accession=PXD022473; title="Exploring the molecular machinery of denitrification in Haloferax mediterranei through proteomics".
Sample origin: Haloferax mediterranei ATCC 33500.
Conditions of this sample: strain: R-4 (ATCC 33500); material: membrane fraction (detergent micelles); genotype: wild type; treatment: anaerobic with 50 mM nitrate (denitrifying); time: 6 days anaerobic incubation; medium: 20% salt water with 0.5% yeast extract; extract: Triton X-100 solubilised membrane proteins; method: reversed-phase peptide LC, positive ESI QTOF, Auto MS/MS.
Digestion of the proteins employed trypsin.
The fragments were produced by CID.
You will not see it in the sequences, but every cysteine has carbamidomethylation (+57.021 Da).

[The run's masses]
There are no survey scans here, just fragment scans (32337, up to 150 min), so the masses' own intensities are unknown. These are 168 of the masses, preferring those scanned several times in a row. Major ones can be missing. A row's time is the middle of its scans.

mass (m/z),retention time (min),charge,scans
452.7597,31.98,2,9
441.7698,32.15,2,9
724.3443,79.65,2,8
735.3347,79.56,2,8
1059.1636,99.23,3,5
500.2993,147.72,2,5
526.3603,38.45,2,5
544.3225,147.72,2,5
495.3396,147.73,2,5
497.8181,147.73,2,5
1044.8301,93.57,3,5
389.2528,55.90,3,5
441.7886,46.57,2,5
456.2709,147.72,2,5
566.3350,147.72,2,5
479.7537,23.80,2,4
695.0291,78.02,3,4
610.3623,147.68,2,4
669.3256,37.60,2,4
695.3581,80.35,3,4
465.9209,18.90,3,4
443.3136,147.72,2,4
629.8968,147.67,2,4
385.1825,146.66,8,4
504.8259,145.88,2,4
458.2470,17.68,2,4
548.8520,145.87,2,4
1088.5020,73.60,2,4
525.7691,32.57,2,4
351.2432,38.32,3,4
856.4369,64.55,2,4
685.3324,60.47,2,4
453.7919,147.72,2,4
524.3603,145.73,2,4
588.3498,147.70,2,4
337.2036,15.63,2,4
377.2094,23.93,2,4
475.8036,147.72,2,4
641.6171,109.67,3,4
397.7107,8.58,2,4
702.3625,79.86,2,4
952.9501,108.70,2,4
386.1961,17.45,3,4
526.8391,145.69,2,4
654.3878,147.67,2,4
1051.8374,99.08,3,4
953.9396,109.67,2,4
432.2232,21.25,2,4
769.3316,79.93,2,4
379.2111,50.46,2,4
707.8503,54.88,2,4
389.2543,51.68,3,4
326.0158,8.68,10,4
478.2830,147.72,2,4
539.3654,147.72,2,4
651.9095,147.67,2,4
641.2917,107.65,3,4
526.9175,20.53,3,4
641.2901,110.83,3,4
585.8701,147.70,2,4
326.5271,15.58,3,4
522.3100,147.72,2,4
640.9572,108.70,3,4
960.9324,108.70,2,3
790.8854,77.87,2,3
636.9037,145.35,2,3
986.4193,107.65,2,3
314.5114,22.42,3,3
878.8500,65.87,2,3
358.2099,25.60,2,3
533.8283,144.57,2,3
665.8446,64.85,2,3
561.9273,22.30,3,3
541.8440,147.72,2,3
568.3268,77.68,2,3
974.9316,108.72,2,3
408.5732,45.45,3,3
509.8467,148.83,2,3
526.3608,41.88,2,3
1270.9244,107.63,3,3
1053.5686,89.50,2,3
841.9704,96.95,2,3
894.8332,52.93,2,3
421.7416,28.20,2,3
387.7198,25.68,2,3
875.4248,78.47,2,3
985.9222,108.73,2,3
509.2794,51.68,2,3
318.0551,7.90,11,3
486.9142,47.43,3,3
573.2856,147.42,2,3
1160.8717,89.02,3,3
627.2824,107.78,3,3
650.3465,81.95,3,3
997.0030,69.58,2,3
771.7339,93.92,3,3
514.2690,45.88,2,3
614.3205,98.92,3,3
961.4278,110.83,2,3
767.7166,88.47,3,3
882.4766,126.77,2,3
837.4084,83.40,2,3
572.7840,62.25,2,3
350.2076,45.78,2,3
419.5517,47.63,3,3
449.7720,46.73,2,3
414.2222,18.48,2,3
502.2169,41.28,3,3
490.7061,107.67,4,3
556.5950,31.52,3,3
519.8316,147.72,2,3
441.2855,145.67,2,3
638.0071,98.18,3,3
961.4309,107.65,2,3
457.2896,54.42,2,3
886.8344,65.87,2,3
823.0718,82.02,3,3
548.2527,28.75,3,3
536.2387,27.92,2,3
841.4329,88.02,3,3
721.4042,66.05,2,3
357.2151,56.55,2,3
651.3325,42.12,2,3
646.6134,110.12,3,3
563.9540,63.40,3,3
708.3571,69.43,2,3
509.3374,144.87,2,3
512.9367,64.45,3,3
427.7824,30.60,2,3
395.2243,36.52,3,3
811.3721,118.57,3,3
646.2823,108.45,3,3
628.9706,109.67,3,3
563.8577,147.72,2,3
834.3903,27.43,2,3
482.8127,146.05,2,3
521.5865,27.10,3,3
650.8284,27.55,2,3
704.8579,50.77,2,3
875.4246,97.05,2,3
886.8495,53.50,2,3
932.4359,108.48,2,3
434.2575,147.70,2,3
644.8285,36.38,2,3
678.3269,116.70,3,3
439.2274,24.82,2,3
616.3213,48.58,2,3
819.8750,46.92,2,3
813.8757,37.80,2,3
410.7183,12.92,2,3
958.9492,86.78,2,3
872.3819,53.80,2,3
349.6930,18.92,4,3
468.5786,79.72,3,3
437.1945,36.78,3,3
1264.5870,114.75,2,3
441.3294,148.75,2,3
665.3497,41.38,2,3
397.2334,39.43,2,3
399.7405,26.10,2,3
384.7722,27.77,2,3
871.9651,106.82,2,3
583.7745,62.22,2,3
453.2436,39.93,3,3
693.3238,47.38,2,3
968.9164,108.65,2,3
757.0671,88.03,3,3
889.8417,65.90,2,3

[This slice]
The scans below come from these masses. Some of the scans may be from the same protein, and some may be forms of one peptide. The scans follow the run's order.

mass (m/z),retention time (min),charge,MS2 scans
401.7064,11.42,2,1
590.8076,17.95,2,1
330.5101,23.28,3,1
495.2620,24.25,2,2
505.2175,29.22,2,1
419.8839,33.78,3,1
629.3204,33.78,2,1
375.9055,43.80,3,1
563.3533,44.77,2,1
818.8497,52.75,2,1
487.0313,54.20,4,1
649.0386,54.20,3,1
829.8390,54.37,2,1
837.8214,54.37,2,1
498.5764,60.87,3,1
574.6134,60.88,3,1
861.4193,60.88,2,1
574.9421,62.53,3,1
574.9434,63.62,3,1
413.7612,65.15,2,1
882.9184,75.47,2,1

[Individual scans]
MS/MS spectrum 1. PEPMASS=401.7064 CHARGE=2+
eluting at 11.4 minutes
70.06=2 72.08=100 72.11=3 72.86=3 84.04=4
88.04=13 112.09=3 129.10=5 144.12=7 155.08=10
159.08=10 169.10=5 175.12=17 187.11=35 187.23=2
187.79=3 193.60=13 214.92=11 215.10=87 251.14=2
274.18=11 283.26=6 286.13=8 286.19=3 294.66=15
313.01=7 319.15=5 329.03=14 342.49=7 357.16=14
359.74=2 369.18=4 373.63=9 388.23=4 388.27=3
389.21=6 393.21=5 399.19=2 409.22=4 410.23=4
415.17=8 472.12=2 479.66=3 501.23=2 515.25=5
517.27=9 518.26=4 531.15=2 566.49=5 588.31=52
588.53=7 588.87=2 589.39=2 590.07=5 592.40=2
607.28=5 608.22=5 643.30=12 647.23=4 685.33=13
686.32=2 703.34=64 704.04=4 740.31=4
Best hit: VDAENVR [0.99]
Source protein: Large ribosomal subunit protein eL31 (rpl31R, I3R0V9)
Assignments:
immonium V 72.08
b2 215.10
y6 703.34
y5 588.31
a2 187.11
y1 175.12
y5^2 294.66
immonium D 88.04
y6-18 685.33
y2 274.18
y4 517.27
b4 415.17
b3 286.13
immonium E-18 84.04
y3 388.23
immonium R-17 112.09
y6-17 686.32

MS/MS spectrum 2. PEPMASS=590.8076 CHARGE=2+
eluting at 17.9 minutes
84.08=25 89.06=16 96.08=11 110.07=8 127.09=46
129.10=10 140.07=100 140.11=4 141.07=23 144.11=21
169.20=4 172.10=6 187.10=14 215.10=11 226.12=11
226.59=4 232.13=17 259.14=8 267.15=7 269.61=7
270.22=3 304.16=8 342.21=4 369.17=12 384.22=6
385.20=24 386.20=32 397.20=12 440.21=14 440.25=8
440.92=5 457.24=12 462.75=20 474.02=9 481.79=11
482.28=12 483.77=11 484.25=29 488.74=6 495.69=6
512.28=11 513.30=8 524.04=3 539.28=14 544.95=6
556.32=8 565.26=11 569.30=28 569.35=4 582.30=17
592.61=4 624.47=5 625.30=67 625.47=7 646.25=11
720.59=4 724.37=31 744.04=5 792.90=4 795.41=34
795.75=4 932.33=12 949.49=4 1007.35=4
Best hit: DVK[Carbamyl]AVPSHER [0.90]
Source protein: Large ribosomal subunit protein eL31 (rpl31R, I3R0V9)
Assignments:
y5 625.30
b3 386.20
y6 724.37
b5-17 539.28
a2 187.10
b4-17 440.21
b4 457.24
b3-17 369.17
b2 215.10
y2 304.16
int VK[Carbamyl]A 342.21

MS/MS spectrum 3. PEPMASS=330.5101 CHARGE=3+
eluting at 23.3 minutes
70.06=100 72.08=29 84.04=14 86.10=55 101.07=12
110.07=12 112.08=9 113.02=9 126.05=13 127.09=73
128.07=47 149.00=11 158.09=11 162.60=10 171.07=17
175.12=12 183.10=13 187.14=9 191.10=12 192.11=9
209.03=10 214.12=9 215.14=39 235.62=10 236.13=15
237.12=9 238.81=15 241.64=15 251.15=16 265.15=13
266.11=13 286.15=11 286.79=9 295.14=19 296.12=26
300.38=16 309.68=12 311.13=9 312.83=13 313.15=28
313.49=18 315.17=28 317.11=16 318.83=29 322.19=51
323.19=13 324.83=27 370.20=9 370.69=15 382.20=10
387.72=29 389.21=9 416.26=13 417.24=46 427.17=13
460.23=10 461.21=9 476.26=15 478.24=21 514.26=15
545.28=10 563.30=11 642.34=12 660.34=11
Best hit: QSPPSK[Carbamyl]FR [0.85]
Source protein: Large ribosomal subunit protein eL31 (rpl31R, I3R0V9)
Assignments:
immonium P 70.06
y2 322.19
y6^2 387.72
b3 313.15
precursor-17^3 324.83
b3-17 296.12
b3-18 295.14
y3-17 476.26
immonium Q-17 84.04
y1 175.12
a1 101.07
y5-17 660.34
y1-17 158.09
y4-17 563.30

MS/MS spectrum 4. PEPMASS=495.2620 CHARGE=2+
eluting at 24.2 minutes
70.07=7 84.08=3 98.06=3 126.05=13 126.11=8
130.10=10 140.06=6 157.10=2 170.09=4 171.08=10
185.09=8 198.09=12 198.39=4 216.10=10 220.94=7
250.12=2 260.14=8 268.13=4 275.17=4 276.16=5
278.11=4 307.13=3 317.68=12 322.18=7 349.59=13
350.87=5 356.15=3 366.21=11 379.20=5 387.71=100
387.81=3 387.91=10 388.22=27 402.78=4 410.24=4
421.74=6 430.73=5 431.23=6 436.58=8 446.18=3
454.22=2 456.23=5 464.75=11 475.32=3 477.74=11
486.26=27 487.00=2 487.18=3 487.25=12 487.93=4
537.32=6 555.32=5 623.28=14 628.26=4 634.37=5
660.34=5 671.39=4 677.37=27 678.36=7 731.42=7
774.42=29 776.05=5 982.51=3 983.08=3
Best hit: unidentified

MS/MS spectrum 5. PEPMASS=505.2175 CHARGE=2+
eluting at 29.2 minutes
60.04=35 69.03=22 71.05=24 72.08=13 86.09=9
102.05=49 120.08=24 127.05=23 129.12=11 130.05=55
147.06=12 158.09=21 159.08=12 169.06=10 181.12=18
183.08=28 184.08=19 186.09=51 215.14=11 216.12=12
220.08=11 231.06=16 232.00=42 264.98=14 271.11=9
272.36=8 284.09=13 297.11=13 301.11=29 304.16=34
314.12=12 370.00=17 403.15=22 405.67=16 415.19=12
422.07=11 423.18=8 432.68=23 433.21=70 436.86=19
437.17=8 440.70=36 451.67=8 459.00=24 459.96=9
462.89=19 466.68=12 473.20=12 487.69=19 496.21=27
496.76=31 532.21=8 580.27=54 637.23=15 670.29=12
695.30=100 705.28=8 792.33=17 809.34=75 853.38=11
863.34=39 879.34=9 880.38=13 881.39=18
Best hit: [Acetyl]-SANDFEER [0.99]
Source protein: Large ribosomal subunit protein eL31 (rpl31R, I3R0V9)
Assignments:
y5 695.30
y6 809.34
y3 433.21
b1 130.05
y4 580.27
int AN 186.09
a1 102.05
y7-17 863.34
y7^2 440.70
immonium S 60.04
y2 304.16
int AND 301.11
b2-18 183.08
precursor-18^2 496.21
immonium F 120.08
y1-17 158.09
y6-17 792.33
y7 880.38
b3-18 297.11
y3-18 415.19
immonium R 129.12

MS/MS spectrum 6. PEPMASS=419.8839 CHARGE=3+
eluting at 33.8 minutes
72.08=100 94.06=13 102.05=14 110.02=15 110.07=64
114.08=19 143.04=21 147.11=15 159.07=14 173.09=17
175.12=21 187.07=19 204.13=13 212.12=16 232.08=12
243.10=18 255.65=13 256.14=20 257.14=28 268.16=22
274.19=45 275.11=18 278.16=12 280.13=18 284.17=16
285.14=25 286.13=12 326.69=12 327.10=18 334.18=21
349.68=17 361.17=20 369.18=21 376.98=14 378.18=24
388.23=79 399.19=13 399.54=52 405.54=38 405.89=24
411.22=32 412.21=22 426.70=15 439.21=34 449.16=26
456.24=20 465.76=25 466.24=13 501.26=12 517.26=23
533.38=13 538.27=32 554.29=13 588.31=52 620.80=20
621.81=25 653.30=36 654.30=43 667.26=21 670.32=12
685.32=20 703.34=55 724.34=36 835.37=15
Against scan 1, the neutral mass is about 455.23 Da heavier. Shared peaks include that scan's y1, y2, y3, y4, y5 and y6. Moved by the same mass: that scan's b2 to 670.32 (b5 here).
Best hit: HFK[Carbamyl]VDAENVR [0.85]
Source protein: Large ribosomal subunit protein eL31 (rpl31R, I3R0V9)
Assignments:
immonium V 72.08
y3 388.23
immonium H 110.07
y6 703.34
y5 588.31
y2 274.19
b5-17 653.30
b6-17 724.34
b3-17 439.21
b4-17 538.27
a2 257.14
b2 285.14
y4 517.26
y1 175.12
y6-18 685.32
b3 456.24
int DA 187.07
b7-18^2 426.70
int DA-28 159.07
b4^2 278.16
b5 670.32

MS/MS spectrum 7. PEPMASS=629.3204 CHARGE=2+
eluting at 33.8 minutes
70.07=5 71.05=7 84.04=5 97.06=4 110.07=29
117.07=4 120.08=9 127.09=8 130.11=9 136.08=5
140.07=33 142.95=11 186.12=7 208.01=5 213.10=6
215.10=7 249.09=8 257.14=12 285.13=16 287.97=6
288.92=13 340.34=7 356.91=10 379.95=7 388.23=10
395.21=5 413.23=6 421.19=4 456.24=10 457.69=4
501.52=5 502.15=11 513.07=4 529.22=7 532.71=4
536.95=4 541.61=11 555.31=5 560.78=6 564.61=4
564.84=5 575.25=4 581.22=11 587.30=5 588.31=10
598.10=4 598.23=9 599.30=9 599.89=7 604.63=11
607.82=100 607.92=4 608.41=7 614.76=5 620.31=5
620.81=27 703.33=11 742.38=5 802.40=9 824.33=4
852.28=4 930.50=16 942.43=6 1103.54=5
Same neutral mass as scan 6, at another charge and at about the same time. Recurring here: that scan's b2, b3, y3, y5 and y6.
Best hit: HFK[Carbamyl]VDAENVR [0.80]
Source protein: Large ribosomal subunit protein eL31 (rpl31R, I3R0V9), if the peptide is right
Assignments:
immonium H 110.07
precursor-17^2 620.81
b2 285.13
a2 257.14
y6 703.33
y3 388.23
y5 588.31
b3 456.24
immonium F 120.08
y7 802.40
y9^2 560.78
precursor-18^2 620.31
b4 555.31
y9-17 1103.54

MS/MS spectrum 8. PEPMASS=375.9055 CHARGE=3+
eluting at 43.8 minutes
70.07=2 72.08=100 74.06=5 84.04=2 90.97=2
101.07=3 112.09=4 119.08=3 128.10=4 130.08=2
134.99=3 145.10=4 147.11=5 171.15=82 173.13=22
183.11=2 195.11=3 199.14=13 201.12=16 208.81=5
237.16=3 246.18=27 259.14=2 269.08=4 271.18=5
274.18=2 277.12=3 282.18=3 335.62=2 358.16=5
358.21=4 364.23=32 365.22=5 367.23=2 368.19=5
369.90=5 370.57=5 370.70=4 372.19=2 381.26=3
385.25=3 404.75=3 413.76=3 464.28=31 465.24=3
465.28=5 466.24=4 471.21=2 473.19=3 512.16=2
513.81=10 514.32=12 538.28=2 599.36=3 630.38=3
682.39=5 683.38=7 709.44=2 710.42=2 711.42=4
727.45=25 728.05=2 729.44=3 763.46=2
Best hit: VVTVPLRDVK [0.99]
Source protein: Large ribosomal subunit protein eL31 (rpl31R, I3R0V9)
Assignments:
immonium V 72.08
a2 171.15
y6^2 364.23
y8^2 464.28
y2 246.18
y6 727.45
int VT-28 173.13
int VT 201.12
b2 199.14
y9^2 513.81
precursor-18^3 369.90
y1 147.11
y1^2 74.06
immonium R-17 112.09
b4-18 381.26
y7-18^2 404.75
b3-18 282.18
y7^2 413.76
y5 630.38
immonium P 70.07
y6-17 710.42
y6-18 709.44
int VT-18 183.11

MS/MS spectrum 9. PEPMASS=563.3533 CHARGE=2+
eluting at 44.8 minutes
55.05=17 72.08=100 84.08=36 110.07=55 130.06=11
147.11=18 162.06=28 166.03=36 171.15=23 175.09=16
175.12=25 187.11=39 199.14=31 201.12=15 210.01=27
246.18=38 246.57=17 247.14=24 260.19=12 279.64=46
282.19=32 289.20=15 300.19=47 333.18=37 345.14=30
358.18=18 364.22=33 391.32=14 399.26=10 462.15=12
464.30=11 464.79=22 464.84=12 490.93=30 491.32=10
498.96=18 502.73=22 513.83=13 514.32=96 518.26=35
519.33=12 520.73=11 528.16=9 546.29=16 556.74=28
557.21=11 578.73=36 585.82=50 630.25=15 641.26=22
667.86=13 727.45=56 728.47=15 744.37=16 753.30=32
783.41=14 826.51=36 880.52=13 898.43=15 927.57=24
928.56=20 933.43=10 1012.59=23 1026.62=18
The same neutral mass as scan 8, at another charge. Recurring here: that scan's b2, y2, y6 and y6^2.
Best hit: VVTVPLRDVK [0.99]
Source protein: Large ribosomal subunit protein eL31 (rpl31R, I3R0V9)
Assignments:
immonium V 72.08
y6 727.45
b3 300.19
y2 246.18
y7 826.51
immonium K-17 84.08
y6^2 364.22
b3-18 282.19
b2 199.14
y8 927.57
a2 171.15
y9 1026.62
b8 880.52
b4 399.26

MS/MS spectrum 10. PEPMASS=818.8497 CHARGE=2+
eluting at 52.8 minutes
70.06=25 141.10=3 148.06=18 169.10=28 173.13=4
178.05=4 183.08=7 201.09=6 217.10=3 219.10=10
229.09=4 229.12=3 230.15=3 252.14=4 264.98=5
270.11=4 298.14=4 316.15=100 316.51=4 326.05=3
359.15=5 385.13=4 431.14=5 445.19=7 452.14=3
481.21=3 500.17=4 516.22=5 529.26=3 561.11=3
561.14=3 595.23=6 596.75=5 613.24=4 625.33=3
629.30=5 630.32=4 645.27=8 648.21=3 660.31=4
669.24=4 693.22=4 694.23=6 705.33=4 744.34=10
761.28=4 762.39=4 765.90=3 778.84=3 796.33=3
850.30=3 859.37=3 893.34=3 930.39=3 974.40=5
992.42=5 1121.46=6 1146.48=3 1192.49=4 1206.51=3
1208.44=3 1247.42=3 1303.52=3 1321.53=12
Best hit: FDEDGESIVEAEPAE [0.99]
Source protein: Large ribosomal subunit protein eL31 (rpl31R, I3R0V9)
Assignments:
y3 316.15
int PA 169.10
immonium P 70.06
y1 148.06
b12 1321.53
y7 744.34
y2 219.10
y6 645.27
y4 445.19
y2-18 201.09
b10 1121.46
int EDGE 431.14
b9 992.42
y5 516.22
b9-18 974.40
b6 693.22
y3-18 298.14
b11 1192.49
b12-18 1303.52
int PA-28 141.10
b8 893.34

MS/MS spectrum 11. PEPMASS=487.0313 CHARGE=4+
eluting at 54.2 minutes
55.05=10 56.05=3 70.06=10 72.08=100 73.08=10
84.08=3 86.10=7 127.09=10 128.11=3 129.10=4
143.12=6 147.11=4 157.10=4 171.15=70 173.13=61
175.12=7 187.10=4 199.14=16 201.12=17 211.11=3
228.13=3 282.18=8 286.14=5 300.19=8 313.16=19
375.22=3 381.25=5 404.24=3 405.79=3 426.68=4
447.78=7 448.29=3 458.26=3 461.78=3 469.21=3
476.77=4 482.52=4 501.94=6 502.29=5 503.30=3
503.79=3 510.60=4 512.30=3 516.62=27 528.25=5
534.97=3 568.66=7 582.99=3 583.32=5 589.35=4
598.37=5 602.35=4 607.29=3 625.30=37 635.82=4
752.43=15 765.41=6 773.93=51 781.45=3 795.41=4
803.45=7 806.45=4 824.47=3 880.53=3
Compared with scan 9, the neutral mass is about 819.40 Da heavier. Recurring here: scan 9's b2, b3 and b8. Shifted by that mass, divided by the ion's charge: that scan's y6^2 to 773.93 (y13^2 here).
Best hit: VVTVPLRDVK[Carbamyl]AVPSHER [0.85]
Source protein: Large ribosomal subunit protein eL31 (rpl31R, I3R0V9)
Assignments:
immonium V 72.08
a2 171.15
int VT-28 173.13
y13^2 773.93
y5 625.30
y5^2 313.16
int VT 201.12
b2 199.14
immonium P 70.06
immonium V isotope 73.08
b3 300.19
b3-18 282.18
y1 175.12
immonium L/I 86.10
y13-17^2 765.41
b4-18 381.25
y15^3 isotope 583.32
y4 528.25
y7 795.41
b11-18^2 602.35
precursor-18^4 482.52
y5-18 607.29
y15^3 582.99
b8 880.53

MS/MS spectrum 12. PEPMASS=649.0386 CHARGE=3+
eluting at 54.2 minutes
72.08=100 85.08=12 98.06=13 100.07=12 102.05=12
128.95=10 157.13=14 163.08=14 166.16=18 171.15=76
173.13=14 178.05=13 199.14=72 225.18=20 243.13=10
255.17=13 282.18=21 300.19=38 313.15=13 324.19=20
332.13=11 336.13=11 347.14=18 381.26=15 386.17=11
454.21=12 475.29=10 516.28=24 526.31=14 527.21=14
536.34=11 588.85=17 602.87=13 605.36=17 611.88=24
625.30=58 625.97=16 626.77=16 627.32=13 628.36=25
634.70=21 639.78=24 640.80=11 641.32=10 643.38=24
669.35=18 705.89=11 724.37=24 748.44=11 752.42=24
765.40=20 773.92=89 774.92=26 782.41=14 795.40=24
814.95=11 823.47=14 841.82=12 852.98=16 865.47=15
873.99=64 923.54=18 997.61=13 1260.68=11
Best hit: VVTVPLRDVK[Carbamyl]AVPSHER [0.35]
Source protein: Large ribosomal subunit protein eL31 (rpl31R, I3R0V9), if the peptide is right
Assignments:
immonium V 72.08
y13^2 773.92
a2 171.15
b2 199.14
y15^2 873.99
y5 625.30
b3 300.19
y6 724.37
y7 795.40
b3-18 282.18
y13-17^2 765.40
y16^2 923.54
y15-17^2 865.47
b4-18 381.26
y14^2 823.47
y5^2 313.15
y14-17^2 814.95

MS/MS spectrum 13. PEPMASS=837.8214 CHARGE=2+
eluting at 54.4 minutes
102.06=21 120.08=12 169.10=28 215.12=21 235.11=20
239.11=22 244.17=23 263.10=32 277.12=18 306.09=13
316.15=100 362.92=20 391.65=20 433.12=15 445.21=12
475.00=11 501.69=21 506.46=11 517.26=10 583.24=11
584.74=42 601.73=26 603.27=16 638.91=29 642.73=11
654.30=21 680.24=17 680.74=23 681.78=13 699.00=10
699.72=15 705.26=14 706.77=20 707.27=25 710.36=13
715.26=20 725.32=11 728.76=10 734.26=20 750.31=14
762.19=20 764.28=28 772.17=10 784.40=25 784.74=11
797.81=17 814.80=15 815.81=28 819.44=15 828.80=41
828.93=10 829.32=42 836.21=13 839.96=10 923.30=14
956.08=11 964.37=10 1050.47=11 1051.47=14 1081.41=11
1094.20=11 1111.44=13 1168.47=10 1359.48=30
Best hit: FDEDGESIVEAEPAE and a calcium ion in place of two protons (+37.947 Da), position not fixed by the fragments [0.40]
Source protein: Large ribosomal subunit protein eL31 (rpl31R, I3R0V9), if the peptide is right
Assignments:
y3 316.15
precursor-18^2 828.80
b2 263.10
b12 1359.48
y7-18 764.28
immonium E 102.06
a2 235.11
y10 1111.44
immonium F 120.08
y11 1168.47

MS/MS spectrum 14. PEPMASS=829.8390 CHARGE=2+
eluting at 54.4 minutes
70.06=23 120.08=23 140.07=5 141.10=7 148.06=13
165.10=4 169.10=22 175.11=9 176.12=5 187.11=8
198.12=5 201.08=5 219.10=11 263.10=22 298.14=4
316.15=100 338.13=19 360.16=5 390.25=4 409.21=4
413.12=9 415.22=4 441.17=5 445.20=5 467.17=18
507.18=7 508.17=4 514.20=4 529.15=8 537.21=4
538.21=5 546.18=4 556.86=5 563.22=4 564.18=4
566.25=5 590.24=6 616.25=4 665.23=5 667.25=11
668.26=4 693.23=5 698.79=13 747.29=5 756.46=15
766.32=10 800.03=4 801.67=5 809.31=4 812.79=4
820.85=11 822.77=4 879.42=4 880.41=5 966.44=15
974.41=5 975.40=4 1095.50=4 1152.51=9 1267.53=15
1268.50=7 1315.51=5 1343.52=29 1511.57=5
Compared with scan 10, the neutral mass is about 21.98 Da heavier. The peaks in common include that scan's b6, y1, y2 and y3. Moved by the same mass: that scan's b12 to 1343.52, y4 to 467.17, y5 to 538.21, y6 to 667.25, y7 to 766.32.
Best hit: FDEDGESIVEAEPAE with a sodium ion in place of a proton (+21.982 Da) (unlocalised) [0.90]
Source protein: Large ribosomal subunit protein eL31 (rpl31R, I3R0V9)
Assignments:
y3 316.15
b12 1343.52
immonium P 70.06
immonium F 120.08
b2 263.10
int PA 169.10
y4 467.17
y9 966.44
y12 1267.53
y1 148.06
precursor-18^2 820.85
y6 667.25
y2 219.10
y7 766.32
y11 1152.51
b4 507.18
int PA-28 141.10
b6 693.23
y14 1511.57
b9-18 974.41
y5 538.21
y8 isotope 880.41
y2-18 201.08
b5-18 546.18
y3-18 298.14
y10 1095.50
y8 879.42

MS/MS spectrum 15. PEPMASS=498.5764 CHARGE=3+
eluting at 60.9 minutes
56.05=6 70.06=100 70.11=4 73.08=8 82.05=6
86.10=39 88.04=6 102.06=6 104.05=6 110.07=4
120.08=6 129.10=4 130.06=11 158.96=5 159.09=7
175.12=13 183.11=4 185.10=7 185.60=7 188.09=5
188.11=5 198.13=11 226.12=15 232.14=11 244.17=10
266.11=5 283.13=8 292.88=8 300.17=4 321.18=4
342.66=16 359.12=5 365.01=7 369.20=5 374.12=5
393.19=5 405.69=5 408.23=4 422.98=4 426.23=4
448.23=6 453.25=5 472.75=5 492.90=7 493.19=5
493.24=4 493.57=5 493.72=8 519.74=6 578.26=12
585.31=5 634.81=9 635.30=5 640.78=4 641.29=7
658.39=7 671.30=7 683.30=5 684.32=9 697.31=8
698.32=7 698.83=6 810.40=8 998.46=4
Best hit: PQINEDIWEHGR [0.99]
Source protein: Large ribosomal subunit protein eL31 (rpl31R, I3R0V9)
Assignments:
immonium P 70.06
immonium L/I 86.10
y5^2 342.66
b2 226.12
y1 175.12
y9^2 578.26
y2 232.14
a2 198.13
y10^2 634.81
y5 684.32
b6 697.31
b7 810.40
immonium W 159.09
precursor-17^3 492.90
y3^2 185.10
immonium E 102.06
immonium D 88.04
y11^2 698.83
int NED 359.12
y3 369.20
b4 453.25
immonium H 110.07

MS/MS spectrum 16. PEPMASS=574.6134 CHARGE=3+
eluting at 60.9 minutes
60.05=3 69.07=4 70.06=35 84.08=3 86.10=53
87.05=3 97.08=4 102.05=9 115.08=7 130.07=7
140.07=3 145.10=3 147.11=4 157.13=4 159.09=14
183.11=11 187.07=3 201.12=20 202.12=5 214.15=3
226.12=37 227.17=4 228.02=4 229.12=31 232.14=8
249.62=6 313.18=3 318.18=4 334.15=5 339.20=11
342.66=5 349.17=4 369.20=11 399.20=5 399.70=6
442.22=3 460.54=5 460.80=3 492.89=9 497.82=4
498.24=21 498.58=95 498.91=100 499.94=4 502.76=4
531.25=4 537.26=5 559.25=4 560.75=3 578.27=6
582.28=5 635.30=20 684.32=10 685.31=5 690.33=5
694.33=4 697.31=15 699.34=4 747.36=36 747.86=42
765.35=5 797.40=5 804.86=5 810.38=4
Against scan 15, this peptide measures about 228.11 Da heavier. The peaks in common include scan 15's y2, y3, y5, y5^2 and y9^2.
Best hit: LDPQINEDIWEHGR [0.99]
Source protein: Large ribosomal subunit protein eL31 (rpl31R, I3R0V9)
Assignments:
immonium L/I 86.10
y12^2 isotope 747.86
y12^2 747.36
immonium P 70.06
b2 229.12
y4 498.24
a2 201.12
int PQINED 697.31
immonium W 159.09
y3 369.20
int PQI 339.20
y5 684.32
immonium E 102.05
y2 232.14
y9^2 578.27
y4^2 249.62
y5^2 342.66
b13-18^2 765.35
y11-17^2 690.33
int PQINE 582.28
y5-17^2 334.15
y6^2 399.20
y13^2 804.86
y6 797.40
immonium N 87.05

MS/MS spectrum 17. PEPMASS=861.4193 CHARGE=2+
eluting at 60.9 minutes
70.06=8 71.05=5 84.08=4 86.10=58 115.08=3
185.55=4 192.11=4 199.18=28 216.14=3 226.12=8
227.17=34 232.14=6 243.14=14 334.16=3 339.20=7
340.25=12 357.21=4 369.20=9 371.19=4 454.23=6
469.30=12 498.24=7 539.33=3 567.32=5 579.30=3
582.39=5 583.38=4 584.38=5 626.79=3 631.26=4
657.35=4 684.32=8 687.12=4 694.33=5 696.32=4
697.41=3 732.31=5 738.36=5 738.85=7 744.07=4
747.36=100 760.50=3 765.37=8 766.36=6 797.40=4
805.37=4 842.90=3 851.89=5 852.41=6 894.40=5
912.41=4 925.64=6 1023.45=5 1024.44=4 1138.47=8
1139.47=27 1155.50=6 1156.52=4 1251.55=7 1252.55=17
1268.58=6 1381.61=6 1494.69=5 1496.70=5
Same neutral mass as scan 16, in a different charge state and at about the same time. Shared peaks include that scan's y2, y3, y4, y5, y6 and y12^2.
Best hit: LDPQINEDIWEHGR [0.99]
Source protein: Large ribosomal subunit protein eL31 (rpl31R, I3R0V9)
Assignments:
y12^2 747.36
immonium L/I 86.10
y3 369.20
y5 684.32
int PQ 226.12
immonium P 70.06
y9-17 1138.47
b13-18^2 765.37
y4 498.24
y12-17^2 738.85
precursor-18^2 852.41
y9 1155.50
y10 1268.58
y2 232.14
b4 454.23
b5 567.32
y8-18 1023.45
y12-18^2 738.36
y6 797.40
y8-17 1024.44
Further peaks fit a co-eluting peptide: IIIEIDEEADTETTK [z=2] - b2 227.17, b4 469.30, y5 579.30, b5 582.39, y6 694.33, b6 697.41, y8 894.40, y11 1251.55

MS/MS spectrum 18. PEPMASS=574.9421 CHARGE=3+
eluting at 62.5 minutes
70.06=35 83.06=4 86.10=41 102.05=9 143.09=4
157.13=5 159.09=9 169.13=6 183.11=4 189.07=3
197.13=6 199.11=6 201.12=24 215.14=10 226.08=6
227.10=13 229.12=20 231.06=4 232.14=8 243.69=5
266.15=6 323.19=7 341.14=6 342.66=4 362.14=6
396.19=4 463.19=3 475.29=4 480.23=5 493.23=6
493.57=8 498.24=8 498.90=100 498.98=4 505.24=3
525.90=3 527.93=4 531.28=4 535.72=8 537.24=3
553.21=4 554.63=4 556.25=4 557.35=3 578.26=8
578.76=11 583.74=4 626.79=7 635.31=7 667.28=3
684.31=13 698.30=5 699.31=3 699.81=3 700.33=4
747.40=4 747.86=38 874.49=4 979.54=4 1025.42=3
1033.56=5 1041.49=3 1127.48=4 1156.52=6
Compared with scan 17, this peptide measures about 0.98 Da heavier. Shared peaks include that scan's y2, y4 and y5. Moved by the same mass, divided by the ion's charge: that scan's y12^2 to 747.86.
Best hit: LDPQIN[Deamidated]EDIWEHGR [0.90]; else LDPQ[Deamidated]INEDIWEHGR [0.05]
Source protein: Large ribosomal subunit protein eL31 (rpl31R, I3R0V9)
Assignments under the best match:
y12^3 498.90
immonium L/I 86.10
y12^2 747.86
immonium P 70.06
a2 201.12
b2 229.12
y5 684.31
y9^2 578.76
immonium W 159.09
immonium E 102.05
y2 232.14
y4 498.24
y10-17^2 626.79
y9 1156.52
int PQIN[Deamidated]ED 698.30
y4-18 480.23
y11^2 699.31
y11^2 isotope 699.81
y8 1041.49

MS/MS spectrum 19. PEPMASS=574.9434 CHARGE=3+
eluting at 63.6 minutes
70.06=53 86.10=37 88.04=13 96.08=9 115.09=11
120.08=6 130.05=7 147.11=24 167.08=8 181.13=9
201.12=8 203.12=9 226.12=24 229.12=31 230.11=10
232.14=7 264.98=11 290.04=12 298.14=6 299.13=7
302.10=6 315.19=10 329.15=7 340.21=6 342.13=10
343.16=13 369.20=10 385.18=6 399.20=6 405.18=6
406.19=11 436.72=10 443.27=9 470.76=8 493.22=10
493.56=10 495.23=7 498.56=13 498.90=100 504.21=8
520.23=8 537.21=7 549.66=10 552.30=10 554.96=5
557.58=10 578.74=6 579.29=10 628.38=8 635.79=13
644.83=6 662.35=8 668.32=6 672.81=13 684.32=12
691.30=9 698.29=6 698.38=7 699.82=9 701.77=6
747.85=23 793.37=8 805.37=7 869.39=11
The same precursor as scan 18. Recurring here: that scan's b2, y2, y5, y9^2, y12^2 and y12^3.
Best hit: LDPQIN[Deamidated]EDIWEHGR [0.85]; else LDPQ[Deamidated]INEDIWEHGR [0.10]
Source protein: Large ribosomal subunit protein eL31 (rpl31R, I3R0V9)
Assignments under the best match:
y12^3 498.90
immonium P 70.06
immonium L/I 86.10
b2 229.12
y12^2 747.85
y5 684.32
y3 369.20
b7-18 793.37
a2 201.12
y2 232.14
y13^2 805.37
y9^2 578.74
y6^2 399.20

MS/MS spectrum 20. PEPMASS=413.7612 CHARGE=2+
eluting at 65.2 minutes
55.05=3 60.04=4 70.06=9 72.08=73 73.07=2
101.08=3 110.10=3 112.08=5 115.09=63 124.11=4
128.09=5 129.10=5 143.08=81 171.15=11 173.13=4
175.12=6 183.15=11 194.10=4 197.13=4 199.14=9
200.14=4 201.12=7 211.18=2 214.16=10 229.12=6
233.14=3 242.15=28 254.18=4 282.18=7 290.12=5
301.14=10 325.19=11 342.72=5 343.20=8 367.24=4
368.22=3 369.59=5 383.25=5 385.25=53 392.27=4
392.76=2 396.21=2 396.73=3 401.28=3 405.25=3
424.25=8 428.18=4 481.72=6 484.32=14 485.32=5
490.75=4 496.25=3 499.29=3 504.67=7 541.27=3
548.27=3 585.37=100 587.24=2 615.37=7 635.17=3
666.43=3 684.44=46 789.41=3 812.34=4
Best hit: [Carbamyl]-VVTVPLR [0.85]
Source protein: Large ribosomal subunit protein eL31 (rpl31R, I3R0V9)
Assignments:
y5 585.37
b1 143.08
immonium V 72.08
a1 115.09
y3 385.25
y6 684.44
b2 242.15
y4 484.32
b3-18 325.19
immonium P 70.06
b3 343.20
b4-18 424.25
int VT 201.12
y1 175.12
y6^2 342.72
int VP 197.13
int VT-28 173.13
y3-18 367.24
precursor-17^2 405.25
y6-18 666.43
y3-17 368.22

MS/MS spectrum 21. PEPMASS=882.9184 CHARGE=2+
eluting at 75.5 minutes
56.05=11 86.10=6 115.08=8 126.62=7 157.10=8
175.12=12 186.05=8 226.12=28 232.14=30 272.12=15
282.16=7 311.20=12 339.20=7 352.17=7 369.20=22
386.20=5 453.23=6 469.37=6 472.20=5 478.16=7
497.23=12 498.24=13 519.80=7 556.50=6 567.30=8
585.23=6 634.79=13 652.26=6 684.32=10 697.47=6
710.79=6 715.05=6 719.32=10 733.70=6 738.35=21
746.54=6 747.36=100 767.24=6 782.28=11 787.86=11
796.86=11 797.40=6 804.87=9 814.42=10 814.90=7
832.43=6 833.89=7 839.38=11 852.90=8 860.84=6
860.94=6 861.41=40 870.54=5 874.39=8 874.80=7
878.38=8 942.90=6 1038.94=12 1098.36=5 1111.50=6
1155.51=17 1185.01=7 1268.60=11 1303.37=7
Relative to scan 17, the neutral mass is about 43.00 Da heavier. Recurring here: that scan's y2, y3, y4, y5, y6, y9, y10 and y12^2. Shifted by that mass: that scan's b4 to 497.23.
Best hit: [Carbamyl]-LDPQINEDIWEHGR [0.85]
Source protein: Large ribosomal subunit protein eL31 (rpl31R, I3R0V9)
Assignments:
y12^2 747.36
y2 232.14
int PQ 226.12
y3 369.20
y12-18^2 738.35
y9 1155.51
b2 272.12
y4 498.24
y10^2 634.79
y1 175.12
b4 497.23
y10 1268.60
y5 684.32
y13^2 804.87
b1 157.10
precursor-17^2 874.39
y3-17 352.17
y6 797.40
immonium L/I 86.10
int INED 472.20

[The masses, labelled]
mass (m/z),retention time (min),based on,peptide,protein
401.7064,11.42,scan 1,VDAENVR,rpl31R
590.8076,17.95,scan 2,DVK[Carbamyl]AVPSHER,rpl31R
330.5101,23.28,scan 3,QSPPSK[Carbamyl]FR,rpl31R
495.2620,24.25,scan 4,no label,-
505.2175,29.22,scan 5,[Acetyl]-SANDFEER,rpl31R
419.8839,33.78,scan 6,HFK[Carbamyl]VDAENVR,rpl31R
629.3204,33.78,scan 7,HFK[Carbamyl]VDAENVR (uncertain),"rpl31R, if the peptide is right"
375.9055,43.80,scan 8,VVTVPLRDVK,rpl31R
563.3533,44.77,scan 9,VVTVPLRDVK,rpl31R
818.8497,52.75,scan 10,FDEDGESIVEAEPAE,rpl31R
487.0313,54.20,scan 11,VVTVPLRDVK[Carbamyl]AVPSHER,rpl31R
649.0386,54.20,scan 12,VVTVPLRDVK[Carbamyl]AVPSHER (only a guess),"rpl31R, if the peptide is right"
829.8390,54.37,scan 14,FDEDGESIVEAEPAE with a sodium ion in place of a proton (+21.982 Da) (unlocalised),rpl31R
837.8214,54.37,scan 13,FDEDGESIVEAEPAE + a calcium ion in place of two protons (+37.947 Da) (site open) (only a guess),"rpl31R, if the peptide is right"
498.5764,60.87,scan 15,PQINEDIWEHGR,rpl31R
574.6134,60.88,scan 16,LDPQINEDIWEHGR,rpl31R
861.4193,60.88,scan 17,LDPQINEDIWEHGR,rpl31R
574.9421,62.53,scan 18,LDPQIN[Deamidated]EDIWEHGR (site uncertain),rpl31R
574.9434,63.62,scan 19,LDPQIN[Deamidated]EDIWEHGR (site uncertain),rpl31R
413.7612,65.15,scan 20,[Carbamyl]-VVTVPLR,rpl31R
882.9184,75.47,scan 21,[Carbamyl]-LDPQINEDIWEHGR,rpl31R

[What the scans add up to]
- Scans 1, 2, 3, 5, 6, 8, 9, 10, 11, 14, 15, 16, 17, 18, 19, 20 and 21: 11 peptides of Large ribosomal subunit protein eL31 (rpl31R, I3R0V9). These scans cover residues 2-26, 41-72 and 78-92 of its 92 residues. Scans 7, 12 and 13 may belong here too.